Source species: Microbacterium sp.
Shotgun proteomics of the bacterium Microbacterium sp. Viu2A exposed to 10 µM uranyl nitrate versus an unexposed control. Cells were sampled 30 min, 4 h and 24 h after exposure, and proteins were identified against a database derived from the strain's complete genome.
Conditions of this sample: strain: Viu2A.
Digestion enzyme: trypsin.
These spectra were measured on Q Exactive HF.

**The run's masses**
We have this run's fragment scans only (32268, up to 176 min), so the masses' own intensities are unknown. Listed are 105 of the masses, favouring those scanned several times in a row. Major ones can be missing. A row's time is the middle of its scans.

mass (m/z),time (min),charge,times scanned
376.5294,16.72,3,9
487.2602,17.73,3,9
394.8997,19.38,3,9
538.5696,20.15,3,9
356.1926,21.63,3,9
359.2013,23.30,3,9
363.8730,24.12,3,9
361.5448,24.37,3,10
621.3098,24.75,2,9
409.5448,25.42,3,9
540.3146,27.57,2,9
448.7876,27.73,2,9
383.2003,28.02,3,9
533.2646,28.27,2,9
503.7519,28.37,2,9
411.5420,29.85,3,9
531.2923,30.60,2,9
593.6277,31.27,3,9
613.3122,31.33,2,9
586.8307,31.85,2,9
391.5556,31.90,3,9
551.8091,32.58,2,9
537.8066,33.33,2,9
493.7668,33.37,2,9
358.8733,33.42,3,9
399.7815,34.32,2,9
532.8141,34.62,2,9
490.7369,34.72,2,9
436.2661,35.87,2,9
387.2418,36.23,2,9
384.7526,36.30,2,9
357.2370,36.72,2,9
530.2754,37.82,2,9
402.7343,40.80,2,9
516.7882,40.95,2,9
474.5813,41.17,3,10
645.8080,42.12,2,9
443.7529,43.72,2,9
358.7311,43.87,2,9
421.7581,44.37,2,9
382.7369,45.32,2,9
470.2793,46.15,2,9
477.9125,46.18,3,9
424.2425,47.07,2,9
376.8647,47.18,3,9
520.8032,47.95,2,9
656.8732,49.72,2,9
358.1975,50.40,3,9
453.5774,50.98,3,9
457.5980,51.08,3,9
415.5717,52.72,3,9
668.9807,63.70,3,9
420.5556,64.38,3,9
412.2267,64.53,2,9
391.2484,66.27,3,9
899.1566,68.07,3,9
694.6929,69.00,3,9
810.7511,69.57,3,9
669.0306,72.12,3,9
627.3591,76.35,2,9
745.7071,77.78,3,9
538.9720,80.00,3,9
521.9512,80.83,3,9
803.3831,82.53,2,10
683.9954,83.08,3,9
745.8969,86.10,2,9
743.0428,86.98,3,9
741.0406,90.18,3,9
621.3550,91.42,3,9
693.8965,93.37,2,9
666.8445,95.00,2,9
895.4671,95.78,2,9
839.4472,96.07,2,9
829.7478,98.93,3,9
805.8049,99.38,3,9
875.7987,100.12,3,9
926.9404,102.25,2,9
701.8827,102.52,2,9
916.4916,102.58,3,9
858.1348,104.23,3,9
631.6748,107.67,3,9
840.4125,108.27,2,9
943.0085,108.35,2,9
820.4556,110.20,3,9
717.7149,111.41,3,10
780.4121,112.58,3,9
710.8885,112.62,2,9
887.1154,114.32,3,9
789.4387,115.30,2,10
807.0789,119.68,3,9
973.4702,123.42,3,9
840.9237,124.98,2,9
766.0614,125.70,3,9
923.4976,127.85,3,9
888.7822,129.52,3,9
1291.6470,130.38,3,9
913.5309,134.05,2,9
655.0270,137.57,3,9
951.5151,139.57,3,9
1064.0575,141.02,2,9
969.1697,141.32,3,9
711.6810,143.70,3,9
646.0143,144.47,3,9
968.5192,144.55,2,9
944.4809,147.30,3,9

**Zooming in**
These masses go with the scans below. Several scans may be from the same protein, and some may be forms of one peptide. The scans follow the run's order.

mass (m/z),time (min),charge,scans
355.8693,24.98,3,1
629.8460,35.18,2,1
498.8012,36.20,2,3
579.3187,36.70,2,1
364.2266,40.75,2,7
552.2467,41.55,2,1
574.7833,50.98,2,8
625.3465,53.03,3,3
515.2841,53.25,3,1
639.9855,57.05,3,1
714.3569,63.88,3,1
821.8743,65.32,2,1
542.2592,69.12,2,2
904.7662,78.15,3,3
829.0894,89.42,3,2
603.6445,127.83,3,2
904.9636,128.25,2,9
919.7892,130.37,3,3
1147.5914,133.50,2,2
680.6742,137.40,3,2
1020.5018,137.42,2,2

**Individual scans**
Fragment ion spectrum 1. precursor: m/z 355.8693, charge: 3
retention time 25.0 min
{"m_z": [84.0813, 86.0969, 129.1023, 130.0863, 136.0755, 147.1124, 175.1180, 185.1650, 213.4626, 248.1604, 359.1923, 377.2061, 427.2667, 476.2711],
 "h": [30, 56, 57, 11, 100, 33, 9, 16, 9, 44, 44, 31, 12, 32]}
Leading candidate: GKIGAYVETK, 0.99
Source protein: Bifunctional protein GlmU (glmU, A0AAD3ZY69, Microbacterium maritypicum)
What each peak is: 136.0755: Imm-Y; 129.1023: y1-H2O; 86.0969: Imm-L/I; 359.1923: y3-H2O; 248.1604: y2; 147.1124: y1; 476.2711: y4; 377.2061: y3; 84.0813: Imm-K-NH3; 427.2667: b5; 130.0863: y1-NH3

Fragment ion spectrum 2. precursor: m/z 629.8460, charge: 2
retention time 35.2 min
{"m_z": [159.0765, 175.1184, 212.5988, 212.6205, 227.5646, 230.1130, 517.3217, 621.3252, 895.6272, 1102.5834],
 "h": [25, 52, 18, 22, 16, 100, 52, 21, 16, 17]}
Leading candidate: SAALNGIDSVRR, 0.90
Source protein: UPF0339 protein (F6W70_13280, A0A4Y4BAU2, Microbacterium maritypicum)
What each peak is: 230.1130: b3; 517.3217: y4; 175.1184: y1; 159.0765: b2; 621.3252: precursor-NH3++

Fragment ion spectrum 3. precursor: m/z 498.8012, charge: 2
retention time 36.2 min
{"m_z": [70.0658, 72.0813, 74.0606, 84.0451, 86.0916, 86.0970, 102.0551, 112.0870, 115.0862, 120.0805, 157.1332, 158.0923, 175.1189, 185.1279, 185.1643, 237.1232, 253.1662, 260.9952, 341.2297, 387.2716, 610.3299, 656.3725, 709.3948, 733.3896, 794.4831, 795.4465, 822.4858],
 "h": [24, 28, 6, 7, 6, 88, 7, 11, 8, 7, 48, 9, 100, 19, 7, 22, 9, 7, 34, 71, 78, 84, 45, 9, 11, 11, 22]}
Leading candidate: ALRPGDVIR, 0.99
Source protein: Probable cytosol aminopeptidase (pepA, A0AAJ5VE59, Microbacterium maritypicum)
What each peak is: 175.1189: y1; 86.0970: Imm-L/I; 656.3725: y6; 610.3299: b6; 387.2716: y3; 157.1332: a2; 709.3948: b7; 341.2297: b3; 72.0813: Imm-V; 70.0658: Imm-P; 822.4858: b8; 185.1279: b2; 795.4465: y7-NH3; 794.4831: a8; 112.0870: Imm-R-NH3; 158.0923: y1-NH3

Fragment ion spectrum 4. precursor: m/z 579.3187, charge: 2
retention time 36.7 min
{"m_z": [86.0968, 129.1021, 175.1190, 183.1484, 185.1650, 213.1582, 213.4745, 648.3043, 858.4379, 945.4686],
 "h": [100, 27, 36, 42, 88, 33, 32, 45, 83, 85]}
Leading candidate: LVSPIQSSGGGR, 0.90
Source protein: Transporter (MLI01_20850, A0A4Y4B9V3, Microbacterium maritypicum)
What each peak is: 86.0968: Imm-L/I; 185.1650: a2; 945.4686: y10; 858.4379: y9; 648.3043: y7; 175.1190: y1; 213.1582: b2

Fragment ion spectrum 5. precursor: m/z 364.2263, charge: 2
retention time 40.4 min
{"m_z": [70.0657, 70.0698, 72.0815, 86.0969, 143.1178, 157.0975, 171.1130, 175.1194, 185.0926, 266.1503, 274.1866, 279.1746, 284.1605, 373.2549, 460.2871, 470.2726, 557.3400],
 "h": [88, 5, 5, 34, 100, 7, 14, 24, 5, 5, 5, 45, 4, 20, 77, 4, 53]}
Leading candidate: GLPSVVR, 0.99
Source protein: Uncharacterized protein (NMQ05_09175, A0ACD4BBW7, Microbacterium maritypicum)
What each peak is: 143.1178: a2; 70.0657: Imm-P; 460.2871: y4; 557.3400: y5; 279.1746: y5++; 86.0969: Imm-L/I; 175.1194: y1; 373.2549: y3; 171.1130: b2; 157.0975: internal PS-CO; 72.0815: Imm-V; 185.0926: internal PS; 266.1503: internal PSV-H2O; 274.1866: y2; 284.1605: internal PSV

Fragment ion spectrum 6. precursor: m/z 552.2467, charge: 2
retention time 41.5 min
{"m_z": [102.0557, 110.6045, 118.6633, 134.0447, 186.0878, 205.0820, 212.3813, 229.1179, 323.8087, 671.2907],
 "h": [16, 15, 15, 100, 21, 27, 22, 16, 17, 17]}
Leading candidate: NAADAEVVEAD, 0.90
Source protein: UPF0339 protein (F6W70_13280, A0A4Y4BAU2, Microbacterium maritypicum)
What each peak is: 134.0447: y1; 205.0820: y2; 186.0878: b2; 671.2907: b7; 229.1179: internal EV; 102.0557: Imm-E

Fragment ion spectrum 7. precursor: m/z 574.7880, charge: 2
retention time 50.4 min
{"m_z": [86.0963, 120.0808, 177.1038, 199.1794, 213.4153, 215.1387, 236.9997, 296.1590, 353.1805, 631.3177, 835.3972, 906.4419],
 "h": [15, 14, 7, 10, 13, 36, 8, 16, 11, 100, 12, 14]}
Leading candidate: ELAGFPTSGGGR, 0.90
Source protein: Tyrosine-protein phosphatase (F6W70_02780, A0AAD3ZYV8, Microbacterium maritypicum)
What each peak is: 631.3177: y7; 215.1387: a2; 296.1590: b3-H2O; 86.0963: Imm-L/I; 906.4419: y10; 120.0808: Imm-F; 835.3972: y9; 353.1805: b4-H2O

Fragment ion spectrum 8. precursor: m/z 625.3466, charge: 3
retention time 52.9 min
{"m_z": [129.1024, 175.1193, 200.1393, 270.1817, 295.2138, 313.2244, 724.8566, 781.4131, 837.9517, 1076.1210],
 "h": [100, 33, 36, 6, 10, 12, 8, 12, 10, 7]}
Leading candidate: KAQRLVGAAFDAAAIDTR, 0.60
Source protein: Naringenin-chalcone synthase (MTE01_12040, A0A4Y3QK04, Microbacterium testaceum), if the peptide is right
What each peak is: 200.1393: b2; 175.1193: y1; 837.9517: y16++; 270.1817: internal LVG

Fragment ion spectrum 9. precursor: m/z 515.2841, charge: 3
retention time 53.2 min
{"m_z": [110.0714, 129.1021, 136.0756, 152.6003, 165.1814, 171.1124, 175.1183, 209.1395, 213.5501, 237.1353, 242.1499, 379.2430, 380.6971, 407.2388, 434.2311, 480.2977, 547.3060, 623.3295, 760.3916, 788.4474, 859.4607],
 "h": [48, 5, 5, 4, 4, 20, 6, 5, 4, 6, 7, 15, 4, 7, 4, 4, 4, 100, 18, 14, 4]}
Leading candidate: none found

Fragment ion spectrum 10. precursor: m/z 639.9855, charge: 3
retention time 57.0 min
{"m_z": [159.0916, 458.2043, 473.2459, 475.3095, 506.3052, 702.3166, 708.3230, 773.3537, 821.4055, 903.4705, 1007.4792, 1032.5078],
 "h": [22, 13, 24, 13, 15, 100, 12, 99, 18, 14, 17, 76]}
Leading candidate: GVHLVGPADGELAGGDSGPGR, 0.90
Source protein: Coenzyme A biosynthesis bifunctional protein CoaBC (coaBC, A0AAD3X4M1, Microbacterium maritypicum)
What each peak is: 702.3166: y8; 773.3537: y9; 1032.5078: b11; 473.2459: y5; 506.3052: b5; 903.4705: b10

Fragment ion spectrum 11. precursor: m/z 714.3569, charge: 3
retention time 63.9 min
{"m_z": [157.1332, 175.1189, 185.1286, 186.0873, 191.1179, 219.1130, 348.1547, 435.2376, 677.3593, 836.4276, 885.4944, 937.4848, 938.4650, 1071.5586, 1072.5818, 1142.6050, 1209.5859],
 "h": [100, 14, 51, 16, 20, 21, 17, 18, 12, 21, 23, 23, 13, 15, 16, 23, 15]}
Leading candidate: unknown

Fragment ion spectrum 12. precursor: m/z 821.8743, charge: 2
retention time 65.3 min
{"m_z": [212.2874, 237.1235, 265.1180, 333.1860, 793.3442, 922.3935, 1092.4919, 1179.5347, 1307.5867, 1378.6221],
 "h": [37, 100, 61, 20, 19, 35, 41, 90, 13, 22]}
Leading candidate: TYAQSGLEEMAEGTR, 0.99
Source protein: Ornithine carbamoyltransferase (argF, A0ACD4B9J5, Microbacterium maritypicum)
What each peak is: 237.1235: a2; 1179.5347: y11; 265.1180: b2; 1092.4919: y10; 922.3935: y8; 1378.6221: y13; 333.1860: y3; 793.3442: y7; 1307.5867: y12

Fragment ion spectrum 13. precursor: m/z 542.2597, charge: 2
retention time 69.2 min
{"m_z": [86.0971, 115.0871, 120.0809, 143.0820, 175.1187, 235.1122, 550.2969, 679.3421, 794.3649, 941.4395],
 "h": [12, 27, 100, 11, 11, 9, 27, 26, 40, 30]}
Leading candidate: AAFDEFVER, 0.99
Source protein: GNAT family N-acetyltransferase (F6W70_11660, A0AAD3X290, Microbacterium maritypicum)
What each peak is: 120.0809: Imm-F; 794.3649: y6; 941.4395: y7; 550.2969: y4; 115.0871: a2; 679.3421: y5; 175.1187: y1; 143.0820: b2

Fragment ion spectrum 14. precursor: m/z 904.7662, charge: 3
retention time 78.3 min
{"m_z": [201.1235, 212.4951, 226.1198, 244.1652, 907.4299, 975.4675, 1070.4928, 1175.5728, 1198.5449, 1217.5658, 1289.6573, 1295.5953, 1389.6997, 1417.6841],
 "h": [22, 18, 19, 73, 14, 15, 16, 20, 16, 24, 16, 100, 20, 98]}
Leading candidate: SIGFEVQREELEPGAYNEQYEPK, 0.90
Source protein: ABC transporter substrate-binding protein (NMQ05_07610, A0ACD4BA90, Microbacterium maritypicum)
What each peak is: 1295.5953: y11; 1417.6841: b12; 244.1652: y2; 201.1235: b2; 1389.6997: a12; 1175.5728: b10; 226.1198: internal PGA; 1070.4928: y8; 1198.5449: y10; 907.4299: y7

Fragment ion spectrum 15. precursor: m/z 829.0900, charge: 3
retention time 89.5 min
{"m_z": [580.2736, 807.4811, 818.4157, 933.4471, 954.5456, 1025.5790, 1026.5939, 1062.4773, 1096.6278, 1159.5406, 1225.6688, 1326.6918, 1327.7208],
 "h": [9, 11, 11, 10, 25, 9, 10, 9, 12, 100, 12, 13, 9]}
Leading candidate: RPGQLVVGFAAETPEDQAEMLAR, 0.90
Source protein: Coenzyme A biosynthesis bifunctional protein CoaBC (coaBC, A0AAD3X4M1, Microbacterium maritypicum)
What each peak is: 1159.5406: y10; 954.5456: b9; 1326.6918: b13; 1225.6688: b12; 1096.6278: b11; 807.4811: b8; 818.4157: y7; 933.4471: y8; 1025.5790: b10; 1062.4773: y9; 580.2736: y10++

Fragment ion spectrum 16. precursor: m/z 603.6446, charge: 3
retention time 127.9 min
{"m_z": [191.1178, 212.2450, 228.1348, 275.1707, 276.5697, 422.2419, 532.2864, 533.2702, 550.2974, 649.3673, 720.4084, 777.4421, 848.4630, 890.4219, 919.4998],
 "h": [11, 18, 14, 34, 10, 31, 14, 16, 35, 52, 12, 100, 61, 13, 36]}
Leading candidate: GGDDTLFALAAGAVQFGAK, 0.90
Source protein: 50S ribosomal protein L27 (rpmA, A0ACD4B9R4, Microbacterium maritypicum)
What each peak is: 848.4630: y9; 649.3673: y6; 919.4998: y10; 550.2974: y5; 275.1707: y3; 422.2419: y4; 533.2702: y5-NH3; 228.1348: internal VQ; 890.4219: b9; 720.4084: y7

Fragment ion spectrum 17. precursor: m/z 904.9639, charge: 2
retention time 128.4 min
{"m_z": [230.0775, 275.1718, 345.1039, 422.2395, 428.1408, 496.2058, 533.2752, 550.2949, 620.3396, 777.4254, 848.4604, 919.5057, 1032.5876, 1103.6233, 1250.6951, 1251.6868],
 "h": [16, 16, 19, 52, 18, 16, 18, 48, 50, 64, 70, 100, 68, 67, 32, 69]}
The same neutral mass as scan 16, in a different charge state. The peaks in common include that scan's y3, y4, y5, y9 and y10.
Leading candidate: GGDDTLFALAAGAVQFGAK, 0.99
Source protein: 50S ribosomal protein L27 (rpmA, A0ACD4B9R4, Microbacterium maritypicum)
What each peak is: 919.5057: y10; 848.4604: y9; 1032.5876: y11; 1103.6233: y12; 777.4254: y8; 422.2395: y4; 550.2949: y5; 1250.6951: y13; 345.1039: b4; 533.2752: y5-NH3; 428.1408: b5-H2O; 275.1718: y3; 230.0775: b3

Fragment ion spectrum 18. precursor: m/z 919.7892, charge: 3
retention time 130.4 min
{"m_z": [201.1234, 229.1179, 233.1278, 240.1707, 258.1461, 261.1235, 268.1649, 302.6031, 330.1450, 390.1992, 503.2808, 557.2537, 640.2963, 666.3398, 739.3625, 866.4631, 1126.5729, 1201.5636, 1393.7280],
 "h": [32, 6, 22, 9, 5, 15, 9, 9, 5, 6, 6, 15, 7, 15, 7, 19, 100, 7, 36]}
Leading candidate: DLGDGVTVDSIEYPGLPYSLYLNEK, 0.90
Source protein: ABC transporter substrate-binding protein (NMQ05_07610, A0ACD4BA90, Microbacterium maritypicum)
What each peak is: 1126.5729: y9; 1393.7280: y12; 201.1234: a2; 233.1278: internal YP-CO; 866.4631: y7; 557.2537: b6; 261.1235: internal YP; 666.3398: y5; 268.1649: internal PGL; 640.2963: b7-H2O; 739.3625: b8-H2O; 1201.5636: b12; 390.1992: y3; 229.1179: b2; 503.2808: y4; 258.1461: a3

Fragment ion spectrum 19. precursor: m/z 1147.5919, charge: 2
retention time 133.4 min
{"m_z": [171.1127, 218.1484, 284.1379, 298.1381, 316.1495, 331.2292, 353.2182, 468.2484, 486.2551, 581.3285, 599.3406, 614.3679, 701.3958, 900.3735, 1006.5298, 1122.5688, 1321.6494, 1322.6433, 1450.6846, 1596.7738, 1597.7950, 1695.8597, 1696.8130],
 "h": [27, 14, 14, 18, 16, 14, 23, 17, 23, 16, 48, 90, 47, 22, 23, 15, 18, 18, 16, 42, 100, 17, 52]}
Leading candidate: AVLDSLVFQEADGTFSPWLAK, 0.99
Source protein: ABC transporter substrate-binding protein (NMQ05_07610, A0ACD4BA90, Microbacterium maritypicum)
What each peak is: 614.3679: y5; 599.3406: b6; 701.3958: y6; 1596.7738: y14; 171.1127: b2; 1006.5298: y9; 486.2551: b5; 1322.6433: y12 isotope; 298.1381: internal LDS-H2O; 1321.6494: y12; 468.2484: b5-H2O; 1695.8597: y15; 316.1495: internal LDS; 581.3285: b6-H2O; 218.1484: y2; 331.2292: y3; 284.1379: internal PW

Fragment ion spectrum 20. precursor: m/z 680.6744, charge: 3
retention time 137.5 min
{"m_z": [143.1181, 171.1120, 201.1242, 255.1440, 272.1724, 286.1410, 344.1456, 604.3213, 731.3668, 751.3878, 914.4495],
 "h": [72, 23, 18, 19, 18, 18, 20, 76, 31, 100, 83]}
Leading candidate: GIDIDAAVEEIYFGQFPR, 0.90
Source protein: ABC transporter substrate-binding protein (NMQ05_07610, A0ACD4BA90, Microbacterium maritypicum)
What each peak is: 751.3878: y6; 914.4495: y7; 604.3213: y5; 143.1181: a2; 171.1120: b2; 344.1456: internal DID; 255.1440: y2-NH3; 272.1724: y2; 286.1410: b3

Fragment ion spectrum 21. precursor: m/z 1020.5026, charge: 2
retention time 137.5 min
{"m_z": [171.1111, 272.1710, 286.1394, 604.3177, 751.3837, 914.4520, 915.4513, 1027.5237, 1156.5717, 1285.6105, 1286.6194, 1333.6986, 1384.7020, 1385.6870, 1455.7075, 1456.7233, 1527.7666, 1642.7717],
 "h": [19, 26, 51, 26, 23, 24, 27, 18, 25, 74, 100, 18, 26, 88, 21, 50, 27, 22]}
The same neutral mass as scan 20, in a different charge state and at about the same time. Shared peaks include scan 20's b2, b3, y2, y5, y6 and y7.
Leading candidate: GIDIDAAVEEIYFGQFPR, 0.90
Source protein: ABC transporter substrate-binding protein (NMQ05_07610, A0ACD4BA90, Microbacterium maritypicum)
What each peak is: 1286.6194: y10 isotope; 1285.6105: y10; 286.1394: b3; 915.4513: y7 isotope; 604.3177: y5; 1384.7020: y11; 272.1710: y2; 1156.5717: y9; 914.4520: y7; 751.3837: y6; 1455.7075: y12; 171.1111: b2; 1027.5237: y8

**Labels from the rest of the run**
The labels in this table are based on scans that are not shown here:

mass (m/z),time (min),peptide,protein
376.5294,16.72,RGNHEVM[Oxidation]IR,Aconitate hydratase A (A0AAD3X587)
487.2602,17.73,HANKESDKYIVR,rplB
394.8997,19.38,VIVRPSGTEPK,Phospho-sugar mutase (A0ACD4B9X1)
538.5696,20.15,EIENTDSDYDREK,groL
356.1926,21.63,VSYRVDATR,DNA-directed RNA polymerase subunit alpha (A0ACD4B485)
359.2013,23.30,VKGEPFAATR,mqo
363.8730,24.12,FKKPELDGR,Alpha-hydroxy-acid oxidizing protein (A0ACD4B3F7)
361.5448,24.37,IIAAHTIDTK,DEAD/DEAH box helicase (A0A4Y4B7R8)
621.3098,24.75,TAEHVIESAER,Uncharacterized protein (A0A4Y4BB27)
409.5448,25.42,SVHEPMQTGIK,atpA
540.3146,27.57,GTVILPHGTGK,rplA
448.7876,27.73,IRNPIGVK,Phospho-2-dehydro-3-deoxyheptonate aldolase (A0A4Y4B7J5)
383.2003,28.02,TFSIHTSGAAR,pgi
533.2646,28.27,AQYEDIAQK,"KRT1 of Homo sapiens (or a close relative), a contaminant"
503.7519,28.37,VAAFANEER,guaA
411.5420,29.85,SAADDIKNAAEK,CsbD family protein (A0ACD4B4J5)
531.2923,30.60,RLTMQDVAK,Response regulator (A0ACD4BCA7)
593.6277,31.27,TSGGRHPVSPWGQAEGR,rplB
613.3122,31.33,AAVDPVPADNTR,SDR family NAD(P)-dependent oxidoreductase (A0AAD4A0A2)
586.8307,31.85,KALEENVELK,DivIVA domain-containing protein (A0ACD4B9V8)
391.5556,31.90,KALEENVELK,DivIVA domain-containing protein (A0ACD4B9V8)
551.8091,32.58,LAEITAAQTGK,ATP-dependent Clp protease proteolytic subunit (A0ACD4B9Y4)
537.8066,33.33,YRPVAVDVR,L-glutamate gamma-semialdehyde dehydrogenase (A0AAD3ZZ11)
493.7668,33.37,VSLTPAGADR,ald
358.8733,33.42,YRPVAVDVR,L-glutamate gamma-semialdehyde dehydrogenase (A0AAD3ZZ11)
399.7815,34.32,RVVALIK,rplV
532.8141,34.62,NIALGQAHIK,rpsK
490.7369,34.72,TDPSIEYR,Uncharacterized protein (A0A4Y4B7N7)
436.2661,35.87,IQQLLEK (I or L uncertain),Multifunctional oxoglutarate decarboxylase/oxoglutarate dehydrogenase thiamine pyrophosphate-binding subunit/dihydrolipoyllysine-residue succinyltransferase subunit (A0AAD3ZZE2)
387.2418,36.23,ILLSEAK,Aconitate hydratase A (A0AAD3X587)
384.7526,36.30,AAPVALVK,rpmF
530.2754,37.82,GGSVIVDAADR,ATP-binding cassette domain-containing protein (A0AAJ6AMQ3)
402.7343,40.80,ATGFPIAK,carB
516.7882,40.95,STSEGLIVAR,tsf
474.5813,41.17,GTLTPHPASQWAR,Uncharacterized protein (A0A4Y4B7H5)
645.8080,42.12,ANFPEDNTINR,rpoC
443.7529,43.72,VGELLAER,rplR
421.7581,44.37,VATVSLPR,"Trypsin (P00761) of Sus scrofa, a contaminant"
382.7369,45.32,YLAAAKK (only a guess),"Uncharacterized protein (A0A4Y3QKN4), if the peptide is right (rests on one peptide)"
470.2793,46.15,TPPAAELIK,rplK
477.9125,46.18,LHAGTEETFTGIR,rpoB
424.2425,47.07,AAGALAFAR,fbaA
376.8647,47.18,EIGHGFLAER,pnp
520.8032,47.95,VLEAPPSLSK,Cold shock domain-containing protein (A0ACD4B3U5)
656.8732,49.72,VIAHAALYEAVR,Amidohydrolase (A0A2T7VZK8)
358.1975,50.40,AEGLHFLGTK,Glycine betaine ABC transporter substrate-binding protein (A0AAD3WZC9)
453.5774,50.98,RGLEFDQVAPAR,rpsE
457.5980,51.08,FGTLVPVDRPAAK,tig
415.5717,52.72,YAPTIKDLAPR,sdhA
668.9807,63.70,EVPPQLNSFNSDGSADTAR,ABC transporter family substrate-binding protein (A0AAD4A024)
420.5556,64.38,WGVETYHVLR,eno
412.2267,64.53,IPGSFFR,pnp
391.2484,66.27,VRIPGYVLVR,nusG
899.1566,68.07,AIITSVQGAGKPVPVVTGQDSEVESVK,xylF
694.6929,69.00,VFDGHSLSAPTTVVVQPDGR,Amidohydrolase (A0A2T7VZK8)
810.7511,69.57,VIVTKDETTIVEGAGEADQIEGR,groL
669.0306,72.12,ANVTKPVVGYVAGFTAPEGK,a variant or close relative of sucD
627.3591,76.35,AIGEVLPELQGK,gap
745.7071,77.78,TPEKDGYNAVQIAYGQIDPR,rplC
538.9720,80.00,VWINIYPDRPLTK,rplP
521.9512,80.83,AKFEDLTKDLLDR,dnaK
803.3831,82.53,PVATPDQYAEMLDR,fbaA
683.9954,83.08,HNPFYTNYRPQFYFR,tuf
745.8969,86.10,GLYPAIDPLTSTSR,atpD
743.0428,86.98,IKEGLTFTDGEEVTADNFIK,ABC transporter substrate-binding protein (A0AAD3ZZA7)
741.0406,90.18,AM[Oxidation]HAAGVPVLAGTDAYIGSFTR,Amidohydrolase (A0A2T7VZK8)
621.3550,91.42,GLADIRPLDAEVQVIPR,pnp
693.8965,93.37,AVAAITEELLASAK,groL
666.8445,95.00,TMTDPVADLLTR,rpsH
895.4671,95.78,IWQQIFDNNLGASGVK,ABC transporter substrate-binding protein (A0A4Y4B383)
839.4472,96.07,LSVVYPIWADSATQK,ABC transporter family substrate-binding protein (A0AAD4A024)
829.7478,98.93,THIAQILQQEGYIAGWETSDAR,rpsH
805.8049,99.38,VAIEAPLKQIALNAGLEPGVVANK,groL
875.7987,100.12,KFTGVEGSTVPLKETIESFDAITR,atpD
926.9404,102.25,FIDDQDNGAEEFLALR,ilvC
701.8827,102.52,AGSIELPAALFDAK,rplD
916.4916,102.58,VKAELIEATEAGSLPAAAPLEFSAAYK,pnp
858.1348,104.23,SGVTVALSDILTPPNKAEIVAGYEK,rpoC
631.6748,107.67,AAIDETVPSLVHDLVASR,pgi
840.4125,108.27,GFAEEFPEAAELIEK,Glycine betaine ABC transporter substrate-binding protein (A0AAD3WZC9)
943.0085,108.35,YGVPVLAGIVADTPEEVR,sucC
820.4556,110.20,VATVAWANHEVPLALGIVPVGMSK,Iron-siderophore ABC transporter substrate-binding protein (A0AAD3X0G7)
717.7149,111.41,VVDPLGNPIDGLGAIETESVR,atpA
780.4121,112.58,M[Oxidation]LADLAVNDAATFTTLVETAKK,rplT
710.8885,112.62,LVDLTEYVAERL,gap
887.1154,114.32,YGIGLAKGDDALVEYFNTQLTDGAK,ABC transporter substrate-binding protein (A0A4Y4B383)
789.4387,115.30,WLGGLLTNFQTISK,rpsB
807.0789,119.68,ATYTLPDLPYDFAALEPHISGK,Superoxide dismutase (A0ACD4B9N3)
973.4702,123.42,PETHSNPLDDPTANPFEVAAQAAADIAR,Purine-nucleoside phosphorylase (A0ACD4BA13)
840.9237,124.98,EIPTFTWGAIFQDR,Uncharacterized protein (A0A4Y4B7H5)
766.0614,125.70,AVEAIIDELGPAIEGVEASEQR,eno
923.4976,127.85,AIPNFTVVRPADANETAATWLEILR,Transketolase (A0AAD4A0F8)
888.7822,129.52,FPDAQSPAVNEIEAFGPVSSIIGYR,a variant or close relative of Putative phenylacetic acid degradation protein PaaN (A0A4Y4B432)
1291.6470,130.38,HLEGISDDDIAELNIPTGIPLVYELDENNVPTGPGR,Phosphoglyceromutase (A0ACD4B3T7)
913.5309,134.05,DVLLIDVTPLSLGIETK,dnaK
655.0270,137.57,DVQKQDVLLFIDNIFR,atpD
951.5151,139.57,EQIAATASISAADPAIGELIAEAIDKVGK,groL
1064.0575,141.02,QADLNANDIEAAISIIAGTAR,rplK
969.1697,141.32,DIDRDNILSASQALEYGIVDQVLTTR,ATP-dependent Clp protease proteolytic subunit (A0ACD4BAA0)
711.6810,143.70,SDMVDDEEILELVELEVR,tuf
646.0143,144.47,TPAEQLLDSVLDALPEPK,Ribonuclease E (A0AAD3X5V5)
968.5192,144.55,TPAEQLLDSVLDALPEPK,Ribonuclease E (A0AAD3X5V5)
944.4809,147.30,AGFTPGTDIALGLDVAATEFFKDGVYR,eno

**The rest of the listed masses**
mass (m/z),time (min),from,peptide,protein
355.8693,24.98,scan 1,GKIGAYVETK,glmU
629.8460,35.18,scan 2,SAALNGIDSVRR,UPF0339 protein (A0A4Y4BAU2)
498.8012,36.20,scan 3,ALRPGDVIR,pepA
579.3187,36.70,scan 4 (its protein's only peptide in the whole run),LVSPIQSSGGGR,Transporter (A0A4Y4B9V3) (rests on one peptide)
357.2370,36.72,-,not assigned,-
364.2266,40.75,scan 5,GLPSVVR,Uncharacterized protein (A0ACD4BBW7)
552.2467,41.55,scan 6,NAADAEVVEAD,UPF0339 protein (A0A4Y4BAU2)
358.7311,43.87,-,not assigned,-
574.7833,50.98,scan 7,ELAGFPTSGGGR,Tyrosine-protein phosphatase (A0AAD3ZYV8)
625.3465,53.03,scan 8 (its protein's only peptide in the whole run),KAQRLVGAAFDAAAIDTR (uncertain),"Naringenin-chalcone synthase (A0A4Y3QK04), if the peptide is right (rests on one peptide)"
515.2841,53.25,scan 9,not assigned,-
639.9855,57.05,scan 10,GVHLVGPADGELAGGDSGPGR,coaBC
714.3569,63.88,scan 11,not assigned,-
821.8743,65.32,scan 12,TYAQSGLEEMAEGTR,argF
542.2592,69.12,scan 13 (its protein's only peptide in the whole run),AAFDEFVER,GNAT family N-acetyltransferase (A0AAD3X290) (rests on one peptide)
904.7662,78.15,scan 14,SIGFEVQREELEPGAYNEQYEPK,ABC transporter substrate-binding protein (A0ACD4BA90)
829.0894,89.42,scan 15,RPGQLVVGFAAETPEDQAEMLAR,coaBC
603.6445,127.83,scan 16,GGDDTLFALAAGAVQFGAK,rpmA
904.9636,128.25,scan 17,GGDDTLFALAAGAVQFGAK,rpmA
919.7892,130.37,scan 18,DLGDGVTVDSIEYPGLPYSLYLNEK,ABC transporter substrate-binding protein (A0ACD4BA90)
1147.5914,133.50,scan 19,AVLDSLVFQEADGTFSPWLAK,ABC transporter substrate-binding protein (A0ACD4BA90)
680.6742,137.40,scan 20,GIDIDAAVEEIYFGQFPR,ABC transporter substrate-binding protein (A0ACD4BA90)
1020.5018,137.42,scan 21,GIDIDAAVEEIYFGQFPR,ABC transporter substrate-binding protein (A0ACD4BA90)

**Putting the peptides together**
- Scans 2 and 6: 2 peptides of UPF0339 protein (F6W70_13280, A0A4Y4BAU2, Microbacterium maritypicum). These scans cover residues 37-59 of its 59 residues.
- Scans 10 and 15: 2 peptides of Coenzyme A biosynthesis bifunctional protein CoaBC (coaBC, A0AAD3X4M1, Microbacterium maritypicum). These scans cover residues 145-165 and 321-343 of its 444 residues.
- Scans 14, 18, 19, 20 and 21: 4 peptides of ABC transporter substrate-binding protein (NMQ05_07610, A0ACD4BA90, Microbacterium maritypicum). These scans cover residues 69-89, 274-298, 314-331 and 410-432 of its 537 residues.